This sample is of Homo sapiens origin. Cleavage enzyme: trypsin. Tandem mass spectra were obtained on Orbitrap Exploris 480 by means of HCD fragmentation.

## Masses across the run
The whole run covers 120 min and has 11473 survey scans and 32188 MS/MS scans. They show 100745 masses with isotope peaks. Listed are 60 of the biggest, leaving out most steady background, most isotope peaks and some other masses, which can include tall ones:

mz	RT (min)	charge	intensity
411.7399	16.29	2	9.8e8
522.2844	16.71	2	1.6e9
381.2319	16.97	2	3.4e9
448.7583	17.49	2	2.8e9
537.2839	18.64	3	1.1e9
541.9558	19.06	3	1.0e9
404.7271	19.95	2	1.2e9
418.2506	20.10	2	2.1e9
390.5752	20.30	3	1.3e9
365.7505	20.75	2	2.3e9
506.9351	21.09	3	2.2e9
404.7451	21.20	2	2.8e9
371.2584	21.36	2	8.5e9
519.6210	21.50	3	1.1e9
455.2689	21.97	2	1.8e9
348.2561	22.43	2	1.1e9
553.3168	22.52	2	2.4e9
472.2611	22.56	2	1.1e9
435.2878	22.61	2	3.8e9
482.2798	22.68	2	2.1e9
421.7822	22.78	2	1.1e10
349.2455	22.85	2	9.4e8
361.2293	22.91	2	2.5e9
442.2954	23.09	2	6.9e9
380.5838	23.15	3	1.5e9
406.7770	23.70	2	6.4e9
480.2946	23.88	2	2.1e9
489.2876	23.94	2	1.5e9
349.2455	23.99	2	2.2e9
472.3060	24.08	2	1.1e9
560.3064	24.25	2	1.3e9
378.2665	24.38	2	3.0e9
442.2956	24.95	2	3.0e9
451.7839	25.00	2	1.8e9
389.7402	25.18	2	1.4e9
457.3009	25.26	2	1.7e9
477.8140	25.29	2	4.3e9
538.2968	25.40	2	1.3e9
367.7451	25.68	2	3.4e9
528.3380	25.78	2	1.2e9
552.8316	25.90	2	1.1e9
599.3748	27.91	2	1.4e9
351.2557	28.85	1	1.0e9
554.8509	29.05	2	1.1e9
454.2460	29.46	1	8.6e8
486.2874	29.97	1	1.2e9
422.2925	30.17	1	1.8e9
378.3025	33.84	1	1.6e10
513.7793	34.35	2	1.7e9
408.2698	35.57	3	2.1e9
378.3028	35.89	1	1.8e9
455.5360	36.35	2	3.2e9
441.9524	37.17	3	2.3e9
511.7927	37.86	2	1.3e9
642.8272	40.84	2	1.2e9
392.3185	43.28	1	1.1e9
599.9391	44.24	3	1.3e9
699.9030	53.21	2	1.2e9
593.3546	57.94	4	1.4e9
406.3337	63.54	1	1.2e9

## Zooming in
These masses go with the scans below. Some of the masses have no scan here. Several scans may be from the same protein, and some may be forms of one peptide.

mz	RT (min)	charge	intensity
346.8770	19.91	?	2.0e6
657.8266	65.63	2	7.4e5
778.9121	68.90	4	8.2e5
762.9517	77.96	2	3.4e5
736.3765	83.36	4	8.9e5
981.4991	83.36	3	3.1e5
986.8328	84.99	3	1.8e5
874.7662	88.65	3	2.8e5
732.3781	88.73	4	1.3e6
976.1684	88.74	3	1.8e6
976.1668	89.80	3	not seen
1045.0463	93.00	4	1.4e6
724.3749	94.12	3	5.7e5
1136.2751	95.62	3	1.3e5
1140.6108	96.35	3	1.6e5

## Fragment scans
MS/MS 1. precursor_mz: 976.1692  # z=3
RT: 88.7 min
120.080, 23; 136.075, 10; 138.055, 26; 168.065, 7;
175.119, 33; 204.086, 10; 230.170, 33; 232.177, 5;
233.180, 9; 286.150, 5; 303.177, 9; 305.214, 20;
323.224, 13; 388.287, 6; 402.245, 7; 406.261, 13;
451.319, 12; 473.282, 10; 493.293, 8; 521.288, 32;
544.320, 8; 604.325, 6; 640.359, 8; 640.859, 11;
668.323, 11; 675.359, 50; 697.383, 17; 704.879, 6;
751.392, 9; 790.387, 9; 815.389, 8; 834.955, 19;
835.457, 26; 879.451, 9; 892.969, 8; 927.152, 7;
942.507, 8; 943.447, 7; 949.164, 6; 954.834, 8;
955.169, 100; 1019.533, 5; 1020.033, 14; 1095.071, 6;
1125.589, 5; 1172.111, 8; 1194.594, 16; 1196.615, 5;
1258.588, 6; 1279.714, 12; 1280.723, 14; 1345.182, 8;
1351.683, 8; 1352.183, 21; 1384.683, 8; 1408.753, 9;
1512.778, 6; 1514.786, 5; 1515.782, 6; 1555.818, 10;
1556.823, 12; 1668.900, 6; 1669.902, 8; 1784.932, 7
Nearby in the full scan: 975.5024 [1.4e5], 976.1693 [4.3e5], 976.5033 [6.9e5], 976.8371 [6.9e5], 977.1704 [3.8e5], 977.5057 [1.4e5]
Fragment ions:
ion	m/z
imm. F	120.080
y1+	175.119
y2-NH3+	286.150
y2+	303.177
tag ion	305.214
y3+	402.245
b1+	406.261
y4+	473.282
a2+	493.293
b2+	521.288
y5+	544.320
b3-CH4SO+	604.325
y9++	640.359
y9++ iso1	640.859
b3+	668.323
y6+	675.359
y10++	704.879
b4-CH4SO+	751.392
y7+	790.387
b4+	815.389
y12++	834.955
y12++ iso1	835.457
b5-CH4SO+	879.451
b5+	943.447
parent-CH4SO+++	954.834
y18-H2O++	1194.594
b8+	1258.588
y9+	1279.714
y9+ iso1	1280.723
y10+	1408.753
y11+	1555.818
y11+ iso1	1556.823
y12+	1668.900
y12+ iso1	1669.902
Candidates:
1. [+304.2071]-TDM[+15.9949]FQTVDLFEGK[+304.2071]DMAAVQR	99%

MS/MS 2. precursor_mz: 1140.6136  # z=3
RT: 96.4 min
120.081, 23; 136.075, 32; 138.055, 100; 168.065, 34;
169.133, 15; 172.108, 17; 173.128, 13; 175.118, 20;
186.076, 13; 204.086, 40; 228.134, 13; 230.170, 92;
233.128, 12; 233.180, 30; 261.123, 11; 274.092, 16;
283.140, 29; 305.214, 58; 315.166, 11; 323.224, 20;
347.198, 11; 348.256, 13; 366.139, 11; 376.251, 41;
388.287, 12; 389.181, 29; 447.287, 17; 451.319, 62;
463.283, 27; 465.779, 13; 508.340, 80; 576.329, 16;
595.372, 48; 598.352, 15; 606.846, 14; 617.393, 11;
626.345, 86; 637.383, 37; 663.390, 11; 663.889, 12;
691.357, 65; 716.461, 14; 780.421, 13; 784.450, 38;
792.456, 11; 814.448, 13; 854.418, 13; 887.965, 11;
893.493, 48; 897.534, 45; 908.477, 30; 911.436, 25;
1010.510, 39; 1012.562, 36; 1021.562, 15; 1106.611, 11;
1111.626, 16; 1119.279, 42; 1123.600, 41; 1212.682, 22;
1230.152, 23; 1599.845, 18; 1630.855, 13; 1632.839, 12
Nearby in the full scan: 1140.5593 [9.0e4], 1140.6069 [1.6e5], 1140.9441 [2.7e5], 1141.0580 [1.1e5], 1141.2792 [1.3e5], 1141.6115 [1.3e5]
Fragment ions: none
Candidates: not identified

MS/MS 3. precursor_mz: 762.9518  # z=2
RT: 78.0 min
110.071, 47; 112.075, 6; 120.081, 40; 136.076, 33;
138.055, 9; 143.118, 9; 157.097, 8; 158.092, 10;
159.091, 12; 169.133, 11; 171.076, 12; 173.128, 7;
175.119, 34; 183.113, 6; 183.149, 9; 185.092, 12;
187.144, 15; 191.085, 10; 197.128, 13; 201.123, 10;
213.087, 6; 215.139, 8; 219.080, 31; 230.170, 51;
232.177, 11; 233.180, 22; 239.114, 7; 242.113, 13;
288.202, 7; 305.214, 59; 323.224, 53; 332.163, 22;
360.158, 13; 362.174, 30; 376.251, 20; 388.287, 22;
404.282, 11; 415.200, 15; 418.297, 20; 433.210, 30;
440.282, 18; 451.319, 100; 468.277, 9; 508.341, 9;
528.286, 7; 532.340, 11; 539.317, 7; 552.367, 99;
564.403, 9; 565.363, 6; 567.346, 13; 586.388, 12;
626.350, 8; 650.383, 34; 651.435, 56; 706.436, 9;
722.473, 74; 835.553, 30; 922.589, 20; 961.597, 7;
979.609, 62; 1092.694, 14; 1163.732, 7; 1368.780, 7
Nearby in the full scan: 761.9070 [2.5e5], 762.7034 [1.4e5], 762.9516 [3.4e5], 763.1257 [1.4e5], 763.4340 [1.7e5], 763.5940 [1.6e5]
Fragment ions:
ion	m/z
SL-CO internal	173.128
SL-H2O internal	183.113
a2+	187.144
M[+15.9949]A-CO internal	191.085
b2-H2O+	197.128
SL internal	201.123
b2+	215.139
M[+15.9949]A internal	219.080
tag ion	305.214
LM[+15.9949]A internal	332.163
b3+	362.174
b4-H2O+	415.200
b4+	433.210
y1+	451.319
b5-H2O+	528.286
b6-CH4SO+	539.317
y2+	552.367
b7-CH4SO+	626.350
y3+	651.435
y4+	722.473
y5+	835.553
y6+	922.589
y7-H2O+	961.597
y7+	979.609
y8+	1092.694
y9+	1163.732
Candidates:
1. TLM[+15.9949]ALGSLAVTK[+304.2071]	99%

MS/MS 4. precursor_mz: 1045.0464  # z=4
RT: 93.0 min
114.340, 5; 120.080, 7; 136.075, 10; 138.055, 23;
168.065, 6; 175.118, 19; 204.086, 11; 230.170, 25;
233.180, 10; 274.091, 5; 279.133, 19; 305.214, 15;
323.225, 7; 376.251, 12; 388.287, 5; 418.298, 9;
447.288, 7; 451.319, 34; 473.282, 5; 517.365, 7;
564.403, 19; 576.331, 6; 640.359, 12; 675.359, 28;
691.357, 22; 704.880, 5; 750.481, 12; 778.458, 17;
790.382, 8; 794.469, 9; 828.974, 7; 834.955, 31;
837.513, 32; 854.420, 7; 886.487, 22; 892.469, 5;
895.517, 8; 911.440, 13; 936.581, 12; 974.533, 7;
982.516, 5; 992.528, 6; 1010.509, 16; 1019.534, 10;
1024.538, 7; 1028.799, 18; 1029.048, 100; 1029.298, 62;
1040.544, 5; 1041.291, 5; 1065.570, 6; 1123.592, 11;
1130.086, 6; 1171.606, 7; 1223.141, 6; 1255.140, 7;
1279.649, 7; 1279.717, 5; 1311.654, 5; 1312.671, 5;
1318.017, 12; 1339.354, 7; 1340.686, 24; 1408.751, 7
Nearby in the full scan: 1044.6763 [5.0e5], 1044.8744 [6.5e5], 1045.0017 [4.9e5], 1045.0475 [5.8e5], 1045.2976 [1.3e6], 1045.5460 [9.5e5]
Relative to scan 1, this peptide measures about 1250.67 Da heavier. The peaks in common include that scan's y4+, y6+, y7+, y9+, y9++, y10+, y10++ and y12++.
Fragment ions:
ion	m/z
imm. F	120.080
imm. Y	136.075
y1+	175.118
tag ion	305.214
b1+	376.251
b2+	447.288
y4+	473.282
b3+	576.331
y9++	640.359
y6+	675.359
b4+	691.357
y10++	704.880
b9++	778.458
y7+	790.382
b10++	828.974
y12++	834.955
b5+	854.420
b11++	886.487
y13++	892.469
b6+	911.440
a7+	982.516
y15++	992.528
b7+	1010.509
b13-H2O++	1024.538
parent-CH4SO++++	1029.048
parent-CH4SO++++ iso1	1029.298
parent-H2O++++	1040.544
b8+	1123.592
y17++	1130.086
b17++	1255.140
y20-CH4SO++	1279.649
y9+	1279.717
y20++	1311.654
y10+	1408.751
Candidates:
1. [+304.2071]-AAEDYGVIK[+304.2071]TDM[+15.9949]FQTVDLFEGK[+304.2071]DMAAVQR	99%

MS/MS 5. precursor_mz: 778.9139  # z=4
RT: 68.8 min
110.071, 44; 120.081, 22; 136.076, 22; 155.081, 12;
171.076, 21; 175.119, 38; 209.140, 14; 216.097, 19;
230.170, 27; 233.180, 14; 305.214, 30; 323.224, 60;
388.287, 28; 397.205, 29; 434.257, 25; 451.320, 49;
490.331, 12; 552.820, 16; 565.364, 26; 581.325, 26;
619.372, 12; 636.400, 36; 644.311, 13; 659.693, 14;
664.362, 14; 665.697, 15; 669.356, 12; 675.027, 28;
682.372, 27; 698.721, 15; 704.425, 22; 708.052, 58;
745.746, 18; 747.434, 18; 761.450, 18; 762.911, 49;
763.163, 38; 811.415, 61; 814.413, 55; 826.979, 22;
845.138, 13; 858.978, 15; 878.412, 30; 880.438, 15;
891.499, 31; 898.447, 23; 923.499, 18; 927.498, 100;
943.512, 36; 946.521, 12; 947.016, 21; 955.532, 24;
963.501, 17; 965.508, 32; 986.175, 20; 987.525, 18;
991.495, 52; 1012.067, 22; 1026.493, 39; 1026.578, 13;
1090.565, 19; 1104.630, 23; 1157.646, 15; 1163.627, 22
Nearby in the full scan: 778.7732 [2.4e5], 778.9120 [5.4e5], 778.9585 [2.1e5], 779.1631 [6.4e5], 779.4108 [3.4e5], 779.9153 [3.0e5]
Fragment ions:
ion	m/z
imm. H	110.071
imm. F	120.081
y1+	175.119
tag ion	305.214
b1+	434.257
b2+	581.325
EGK[+304.2071] internal	619.372
y6-CH4SO+	644.311
b3-H2O+	664.362
b12+++	675.027
b3+	682.372
b13+++	708.052
b14+++	745.746
QEGK[+304.2071] internal	747.434
parent-CH4SO++++	762.911
parent-CH4SO++++ iso1	763.163
b4+	811.415
y8-CH4SO+	814.413
y13-CH4SO++	826.979
b17+++	845.138
y13++	858.978
y8+	878.412
b5-H2O+	880.438
y14-CH4SO++	891.499
b5+	898.447
y14++	923.499
y9-CH4SO+	927.498
b11++	943.512
y15-CH4SO++	955.532
y15++	987.525
y9+	991.495
y10+	1090.565
y11-CH4SO+	1163.627
Candidates:
1. [+304.2071]-EFTESQLQEGK[+304.2071]HVIGLQM[+15.9949]GSNR	99%

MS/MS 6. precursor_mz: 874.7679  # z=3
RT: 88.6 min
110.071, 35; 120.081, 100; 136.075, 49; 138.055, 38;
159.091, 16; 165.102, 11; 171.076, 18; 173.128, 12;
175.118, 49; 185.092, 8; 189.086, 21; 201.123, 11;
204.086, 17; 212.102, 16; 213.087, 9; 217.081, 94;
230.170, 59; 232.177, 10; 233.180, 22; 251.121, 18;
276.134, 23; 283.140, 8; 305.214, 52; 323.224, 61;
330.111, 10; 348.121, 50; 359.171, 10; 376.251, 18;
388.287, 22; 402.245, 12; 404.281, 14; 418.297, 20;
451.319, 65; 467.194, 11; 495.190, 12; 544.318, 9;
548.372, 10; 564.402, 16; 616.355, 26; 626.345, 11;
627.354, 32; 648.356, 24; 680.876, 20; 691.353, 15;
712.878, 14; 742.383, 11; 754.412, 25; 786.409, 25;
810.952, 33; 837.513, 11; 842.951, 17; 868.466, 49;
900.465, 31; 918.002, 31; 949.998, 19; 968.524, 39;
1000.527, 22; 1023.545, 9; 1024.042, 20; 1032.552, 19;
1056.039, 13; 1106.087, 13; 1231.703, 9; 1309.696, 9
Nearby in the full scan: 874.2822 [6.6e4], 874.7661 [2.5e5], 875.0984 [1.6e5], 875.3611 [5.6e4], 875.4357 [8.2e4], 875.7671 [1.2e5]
Relative to scan 1, this peptide measures about 304.20 Da lighter. The peaks in common include that scan's y1+, y3+ and y5+. Moved by the same mass: scan 1's b2+ to 217.081.
Fragment ions:
ion	m/z
imm. F	120.081
y1+	175.118
a2+	189.086
b2+	217.081
tag ion	305.214
b3-H2O+	330.111
b3+	348.121
y3+	402.245
a4+	467.194
b4+	495.190
y5+	544.318
y9-CH4SO++	616.355
y6-CH4SO+	627.354
y9++	648.356
y10-CH4SO++	680.876
y6+	691.353
y10++	712.878
y7-CH4SO+	742.383
y11-CH4SO++	754.412
y11++	786.409
y12-CH4SO++	810.952
y12++	842.951
y13-CH4SO++	868.466
y13++	900.465
y14-CH4SO++	918.002
y14++	949.998
y15-CH4SO++	968.524
y15++	1000.527
y16-NH3++	1056.039
y9-CH4SO+	1231.703
Candidates:
1. TDMFQTVDLFEGK[+304.2071]DM[+15.9949]AAVQR	99%

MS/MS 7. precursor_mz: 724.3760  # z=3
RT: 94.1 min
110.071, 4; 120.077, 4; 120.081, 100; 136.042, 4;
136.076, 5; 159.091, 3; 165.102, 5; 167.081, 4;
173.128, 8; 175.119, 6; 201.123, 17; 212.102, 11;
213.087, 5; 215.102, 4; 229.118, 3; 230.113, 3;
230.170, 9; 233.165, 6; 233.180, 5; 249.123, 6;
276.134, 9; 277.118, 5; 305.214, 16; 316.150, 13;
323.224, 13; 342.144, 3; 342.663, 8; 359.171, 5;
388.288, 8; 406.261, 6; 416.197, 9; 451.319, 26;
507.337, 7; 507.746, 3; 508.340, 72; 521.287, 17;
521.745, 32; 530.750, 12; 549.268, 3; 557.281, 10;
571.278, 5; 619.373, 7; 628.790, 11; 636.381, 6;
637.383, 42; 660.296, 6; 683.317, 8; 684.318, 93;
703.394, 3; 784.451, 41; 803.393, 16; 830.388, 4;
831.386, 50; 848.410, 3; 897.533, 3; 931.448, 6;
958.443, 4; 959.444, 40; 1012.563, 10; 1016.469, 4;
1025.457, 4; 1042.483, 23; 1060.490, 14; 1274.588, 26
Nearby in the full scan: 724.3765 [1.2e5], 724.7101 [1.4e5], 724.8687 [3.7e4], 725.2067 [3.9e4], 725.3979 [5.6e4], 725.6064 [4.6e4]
Fragment ions:
ion	m/z
imm. F	120.081
TV-CO internal	173.128
TV internal	201.123
QT-H2O internal	212.102
VD internal	215.102
DL internal	229.118
QT internal	230.113
FE-CO internal	249.123
FQ internal	276.134
FE internal	277.118
tag ion	305.214
TVD internal	316.150
b1+	406.261
y1+	451.319
y2+	508.340
b2+	521.287
y3-H2O+	619.373
y3+	637.383
b3+	684.318
y4+	784.451
a4+	803.393
b4+	831.386
y5+	897.533
a5+	931.448
b5+	959.444
y6+	1012.563
b6-H2O+	1042.483
b6+	1060.490
b8+	1274.588
Candidates:
1. [+304.2071]-TDM[+31.9898]FQTVDLFEGK[+304.2071]	90%

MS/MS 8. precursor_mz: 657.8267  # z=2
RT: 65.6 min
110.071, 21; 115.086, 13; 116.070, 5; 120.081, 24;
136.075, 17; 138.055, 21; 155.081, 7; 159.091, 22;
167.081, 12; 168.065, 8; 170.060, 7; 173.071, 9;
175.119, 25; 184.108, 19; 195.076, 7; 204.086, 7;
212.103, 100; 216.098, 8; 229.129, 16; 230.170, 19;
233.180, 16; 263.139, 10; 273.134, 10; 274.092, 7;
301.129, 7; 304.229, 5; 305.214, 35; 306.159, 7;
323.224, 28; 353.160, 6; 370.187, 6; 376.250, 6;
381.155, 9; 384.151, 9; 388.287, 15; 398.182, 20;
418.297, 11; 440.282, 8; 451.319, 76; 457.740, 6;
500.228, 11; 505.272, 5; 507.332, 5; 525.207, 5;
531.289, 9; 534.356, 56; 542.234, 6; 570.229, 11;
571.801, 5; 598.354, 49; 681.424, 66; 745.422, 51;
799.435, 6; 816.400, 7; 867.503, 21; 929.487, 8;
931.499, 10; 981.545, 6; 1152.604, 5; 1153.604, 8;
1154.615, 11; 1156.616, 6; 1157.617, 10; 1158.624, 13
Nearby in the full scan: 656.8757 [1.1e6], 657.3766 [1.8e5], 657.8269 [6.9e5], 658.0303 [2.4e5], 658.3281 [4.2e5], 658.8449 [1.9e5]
Fragment ions:
ion	m/z
imm. F	120.081
imm. W	159.091
tag ion	305.214
b4+	384.151
PNW internal	398.182
y1+	451.319
y4-NH3++	457.740
y2-CH4SO+	534.356
a5+	542.234
b5+	570.229
y6++	571.801
y2+	598.354
y3-CH4SO+	681.424
y3+	745.422
y4-CH4SO+	867.503
y4+	931.499
y5-CH4SO+	981.545
Candidates:
1. GDPNWFM[+15.9949]K[+304.2071]	99%

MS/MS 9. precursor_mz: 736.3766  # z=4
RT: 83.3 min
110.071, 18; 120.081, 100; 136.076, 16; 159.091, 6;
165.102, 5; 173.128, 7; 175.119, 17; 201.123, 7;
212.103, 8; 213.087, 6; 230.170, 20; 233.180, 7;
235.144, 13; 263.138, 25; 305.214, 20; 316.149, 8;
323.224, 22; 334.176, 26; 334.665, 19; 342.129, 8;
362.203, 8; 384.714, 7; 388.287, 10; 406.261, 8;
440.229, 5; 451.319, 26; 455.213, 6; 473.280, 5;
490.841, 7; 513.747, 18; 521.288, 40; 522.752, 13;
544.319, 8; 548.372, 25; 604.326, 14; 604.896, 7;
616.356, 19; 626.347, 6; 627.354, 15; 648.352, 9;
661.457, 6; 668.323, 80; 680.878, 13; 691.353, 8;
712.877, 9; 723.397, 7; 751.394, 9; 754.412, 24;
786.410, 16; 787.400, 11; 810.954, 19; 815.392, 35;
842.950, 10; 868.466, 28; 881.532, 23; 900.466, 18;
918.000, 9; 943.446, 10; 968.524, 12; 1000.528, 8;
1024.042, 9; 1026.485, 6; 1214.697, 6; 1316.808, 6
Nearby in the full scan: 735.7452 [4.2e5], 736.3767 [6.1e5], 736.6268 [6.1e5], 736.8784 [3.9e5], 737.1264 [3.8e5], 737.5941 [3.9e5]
Relative to scan 1, this peptide measures about 15.99 Da heavier. The peaks in common include that scan's b1+, b2+, b3+, b4+, b5+, y1+, y4+ and y5+. Shifted by that mass, divided by the ion's charge: scan 1's y6+ to 691.353, y9++ to 648.352, y10++ to 712.877, y12++ to 842.950.
Fragment ions:
ion	m/z
imm. F	120.081
y1+	175.119
tag ion	305.214
TVD internal	316.149
b1+	406.261
y4+	473.280
b2+	521.288
y5+	544.319
b3-CH4SO+	604.326
y9-CH4SO++	616.356
y6-CH4SO+	627.354
y9++	648.352
b3+	668.323
y10-CH4SO++	680.878
y6+	691.353
y10++	712.877
b4-CH4SO+	751.394
y11-CH4SO++	754.412
y11++	786.410
a4+	787.400
y12-CH4SO++	810.954
b4+	815.392
y12++	842.950
y13-CH4SO++	868.466
y13++	900.466
b5+	943.446
y15-CH4SO++	968.524
y15++	1000.528
b6-H2O+	1026.485
Candidates:
1. [+304.2071]-TDM[+15.9949]FQTVDLFEGK[+304.2071]DM[+15.9949]AAVQR	99%

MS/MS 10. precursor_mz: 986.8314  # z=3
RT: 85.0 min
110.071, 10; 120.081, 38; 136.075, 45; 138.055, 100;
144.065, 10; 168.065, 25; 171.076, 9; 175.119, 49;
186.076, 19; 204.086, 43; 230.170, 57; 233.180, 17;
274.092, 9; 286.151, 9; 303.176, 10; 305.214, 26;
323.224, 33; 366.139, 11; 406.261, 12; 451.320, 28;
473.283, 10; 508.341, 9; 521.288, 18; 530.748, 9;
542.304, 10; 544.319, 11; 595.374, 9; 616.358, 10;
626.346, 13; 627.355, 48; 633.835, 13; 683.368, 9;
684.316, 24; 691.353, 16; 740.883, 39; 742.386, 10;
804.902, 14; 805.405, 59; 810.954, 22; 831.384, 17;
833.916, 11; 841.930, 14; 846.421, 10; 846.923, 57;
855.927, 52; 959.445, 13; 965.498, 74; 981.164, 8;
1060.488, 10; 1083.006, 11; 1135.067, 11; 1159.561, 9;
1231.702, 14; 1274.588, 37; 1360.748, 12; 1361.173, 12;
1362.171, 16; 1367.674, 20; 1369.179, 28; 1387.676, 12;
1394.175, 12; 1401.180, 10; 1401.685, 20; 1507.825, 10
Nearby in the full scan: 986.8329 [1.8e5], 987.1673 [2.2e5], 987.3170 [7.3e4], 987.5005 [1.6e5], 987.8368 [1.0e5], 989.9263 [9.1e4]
Relative to scan 9, this peptide measures about 16.00 Da heavier. The peaks in common include scan 9's b1+, b2+, y1+, y4+, y5+ and y6+. Moved by the same mass: that scan's b3+ to 684.316, b4+ to 831.384, b5+ to 959.445.
Fragment ions:
ion	m/z
imm. F	120.081
y1+	175.119
y2-NH3+	286.151
y2+	303.176
tag ion	305.214
b1+	406.261
y4+	473.283
b2+	521.288
y5+	544.319
y6-CH4SO+	627.355
b3+	684.316
y6+	691.353
y7-CH4SO+	742.386
b4+	831.384
b5+	959.445
parent-CH4SO+++	965.498
parent-NH3+++	981.164
b6+	1060.488
b7+	1159.561
y9-CH4SO+	1231.702
b8+	1274.588
y10-CH4SO+	1360.748
b9+	1387.676
y11-CH4SO+	1507.825
Candidates:
1. [+304.2071]-TDM[+31.9898]FQTVDLFEGK[+304.2071]DM[+15.9949]AAVQR	90%

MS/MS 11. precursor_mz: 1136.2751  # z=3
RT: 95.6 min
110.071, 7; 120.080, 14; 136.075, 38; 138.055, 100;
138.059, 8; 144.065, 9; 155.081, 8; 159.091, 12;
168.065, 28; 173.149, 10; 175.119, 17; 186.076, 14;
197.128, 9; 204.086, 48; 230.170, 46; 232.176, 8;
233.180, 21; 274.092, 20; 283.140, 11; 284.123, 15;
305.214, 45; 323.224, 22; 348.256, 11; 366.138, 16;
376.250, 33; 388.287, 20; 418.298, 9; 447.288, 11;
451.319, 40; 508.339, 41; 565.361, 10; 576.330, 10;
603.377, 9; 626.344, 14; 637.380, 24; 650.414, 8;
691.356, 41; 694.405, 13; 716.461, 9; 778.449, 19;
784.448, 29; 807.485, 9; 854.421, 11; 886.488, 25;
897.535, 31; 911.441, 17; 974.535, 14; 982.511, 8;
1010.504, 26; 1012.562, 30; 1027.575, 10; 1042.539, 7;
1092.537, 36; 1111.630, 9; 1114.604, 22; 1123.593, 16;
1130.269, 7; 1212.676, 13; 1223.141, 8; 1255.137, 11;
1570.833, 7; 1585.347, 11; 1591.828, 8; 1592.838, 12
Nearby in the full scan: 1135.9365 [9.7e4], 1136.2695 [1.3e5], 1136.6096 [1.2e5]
Fragment ions:
ion	m/z
imm. F	120.080
imm. Y	136.075
tag ion	305.214
a1+	348.256
b1+	376.250
b2+	447.288
y1+	451.319
y2+	508.339
b3+	576.330
y3+	637.380
b4+	691.356
b9++	778.449
y4+	784.448
b5+	854.421
b11++	886.488
y5+	897.535
b6+	911.441
a7+	982.511
b7+	1010.504
y6+	1012.562
y7+	1111.630
parent-CH4SO+++	1114.604
b8+	1123.593
parent-NH3+++	1130.269
y8+	1212.676
b17++	1255.137
y11-CH4SO+	1570.833
Candidates:
1. [+304.2071]-AAEDYGVIK[+304.2071]TDM[+15.9949]FQTVDLFEGK[+304.2071] with an M+1 precursor	99%

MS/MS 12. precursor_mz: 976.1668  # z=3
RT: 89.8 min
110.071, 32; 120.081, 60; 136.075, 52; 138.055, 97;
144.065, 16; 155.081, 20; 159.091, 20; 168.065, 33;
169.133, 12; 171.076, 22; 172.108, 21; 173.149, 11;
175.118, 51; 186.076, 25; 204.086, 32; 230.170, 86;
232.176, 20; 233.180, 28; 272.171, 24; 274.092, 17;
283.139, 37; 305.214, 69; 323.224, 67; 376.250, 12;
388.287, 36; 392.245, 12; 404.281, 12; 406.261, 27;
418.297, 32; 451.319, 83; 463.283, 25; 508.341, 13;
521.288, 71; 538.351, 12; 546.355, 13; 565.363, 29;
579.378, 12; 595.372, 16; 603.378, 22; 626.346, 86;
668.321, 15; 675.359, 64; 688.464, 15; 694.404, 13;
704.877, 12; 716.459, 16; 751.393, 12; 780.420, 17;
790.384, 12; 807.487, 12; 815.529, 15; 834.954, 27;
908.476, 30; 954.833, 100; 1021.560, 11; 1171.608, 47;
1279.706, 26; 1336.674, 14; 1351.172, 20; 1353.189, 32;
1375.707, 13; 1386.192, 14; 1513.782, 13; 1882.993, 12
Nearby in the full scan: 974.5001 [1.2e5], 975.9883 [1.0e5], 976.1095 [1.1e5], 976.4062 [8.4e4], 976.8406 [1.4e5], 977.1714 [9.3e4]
The same precursor as scan 1. The peaks in common include scan 1's b2+, b3+, y1+, y6+, y7+, y9+, y10++ and y12++.
Fragment ions:
ion	m/z
imm. F	120.081
y1+	175.118
tag ion	305.214
b1+	406.261
b2+	521.288
b3+	668.321
y6+	675.359
y10++	704.877
b4-CH4SO+	751.393
y7+	790.384
y12++	834.954
parent-CH4SO+++	954.833
y9+	1279.706
y14+	1882.993
Candidates:
1. [+304.2071]-TDM[+15.9949]FQTVDLFEGK[+304.2071]DMAAVQR	99%

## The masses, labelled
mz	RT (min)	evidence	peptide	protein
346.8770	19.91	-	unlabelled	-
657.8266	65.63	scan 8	GDPNWFM[+15.9949]K[+304.2071]	TAGLN
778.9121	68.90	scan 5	[+304.2071]-EFTESQLQEGK[+304.2071]HVIGLQM[+15.9949]GSNR	TAGLN
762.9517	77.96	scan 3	TLM[+15.9949]ALGSLAVTK[+304.2071]	TAGLN
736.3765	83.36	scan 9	[+304.2071]-TDM[+15.9949]FQTVDLFEGK[+304.2071]DM[+15.9949]AAVQR	TAGLN
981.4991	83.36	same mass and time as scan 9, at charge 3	[+304.2071]-TDM[+15.9949]FQTVDLFEGK[+304.2071]DM[+15.9949]AAVQR	TAGLN
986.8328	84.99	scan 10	[+304.2071]-TDM[+31.9898]FQTVDLFEGK[+304.2071]DM[+15.9949]AAVQR	TAGLN
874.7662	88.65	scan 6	TDMFQTVDLFEGK[+304.2071]DM[+15.9949]AAVQR	TAGLN
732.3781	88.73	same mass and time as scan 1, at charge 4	[+304.2071]-TDM[+15.9949]FQTVDLFEGK[+304.2071]DMAAVQR	TAGLN
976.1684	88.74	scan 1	[+304.2071]-TDM[+15.9949]FQTVDLFEGK[+304.2071]DMAAVQR	TAGLN
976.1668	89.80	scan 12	[+304.2071]-TDM[+15.9949]FQTVDLFEGK[+304.2071]DMAAVQR	TAGLN
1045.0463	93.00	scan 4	[+304.2071]-AAEDYGVIK[+304.2071]TDM[+15.9949]FQTVDLFEGK[+304.2071]DMAAVQR	TAGLN
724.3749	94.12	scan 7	[+304.2071]-TDM[+31.9898]FQTVDLFEGK[+304.2071]	TAGLN
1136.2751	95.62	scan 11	[+304.2071]-AAEDYGVIK[+304.2071]TDM[+15.9949]FQTVDLFEGK[+304.2071] with an M+1 precursor	TAGLN
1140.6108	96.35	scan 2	unlabelled	-

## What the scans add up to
- Scans 1, 3, 4, 5, 6, 7, 8, 9, 10, 11 and 12: 7 peptides of Transgelin (TAGLN, Q01995). These scans cover residues 100-140, 147-154 and 162-183 of its 201 residues.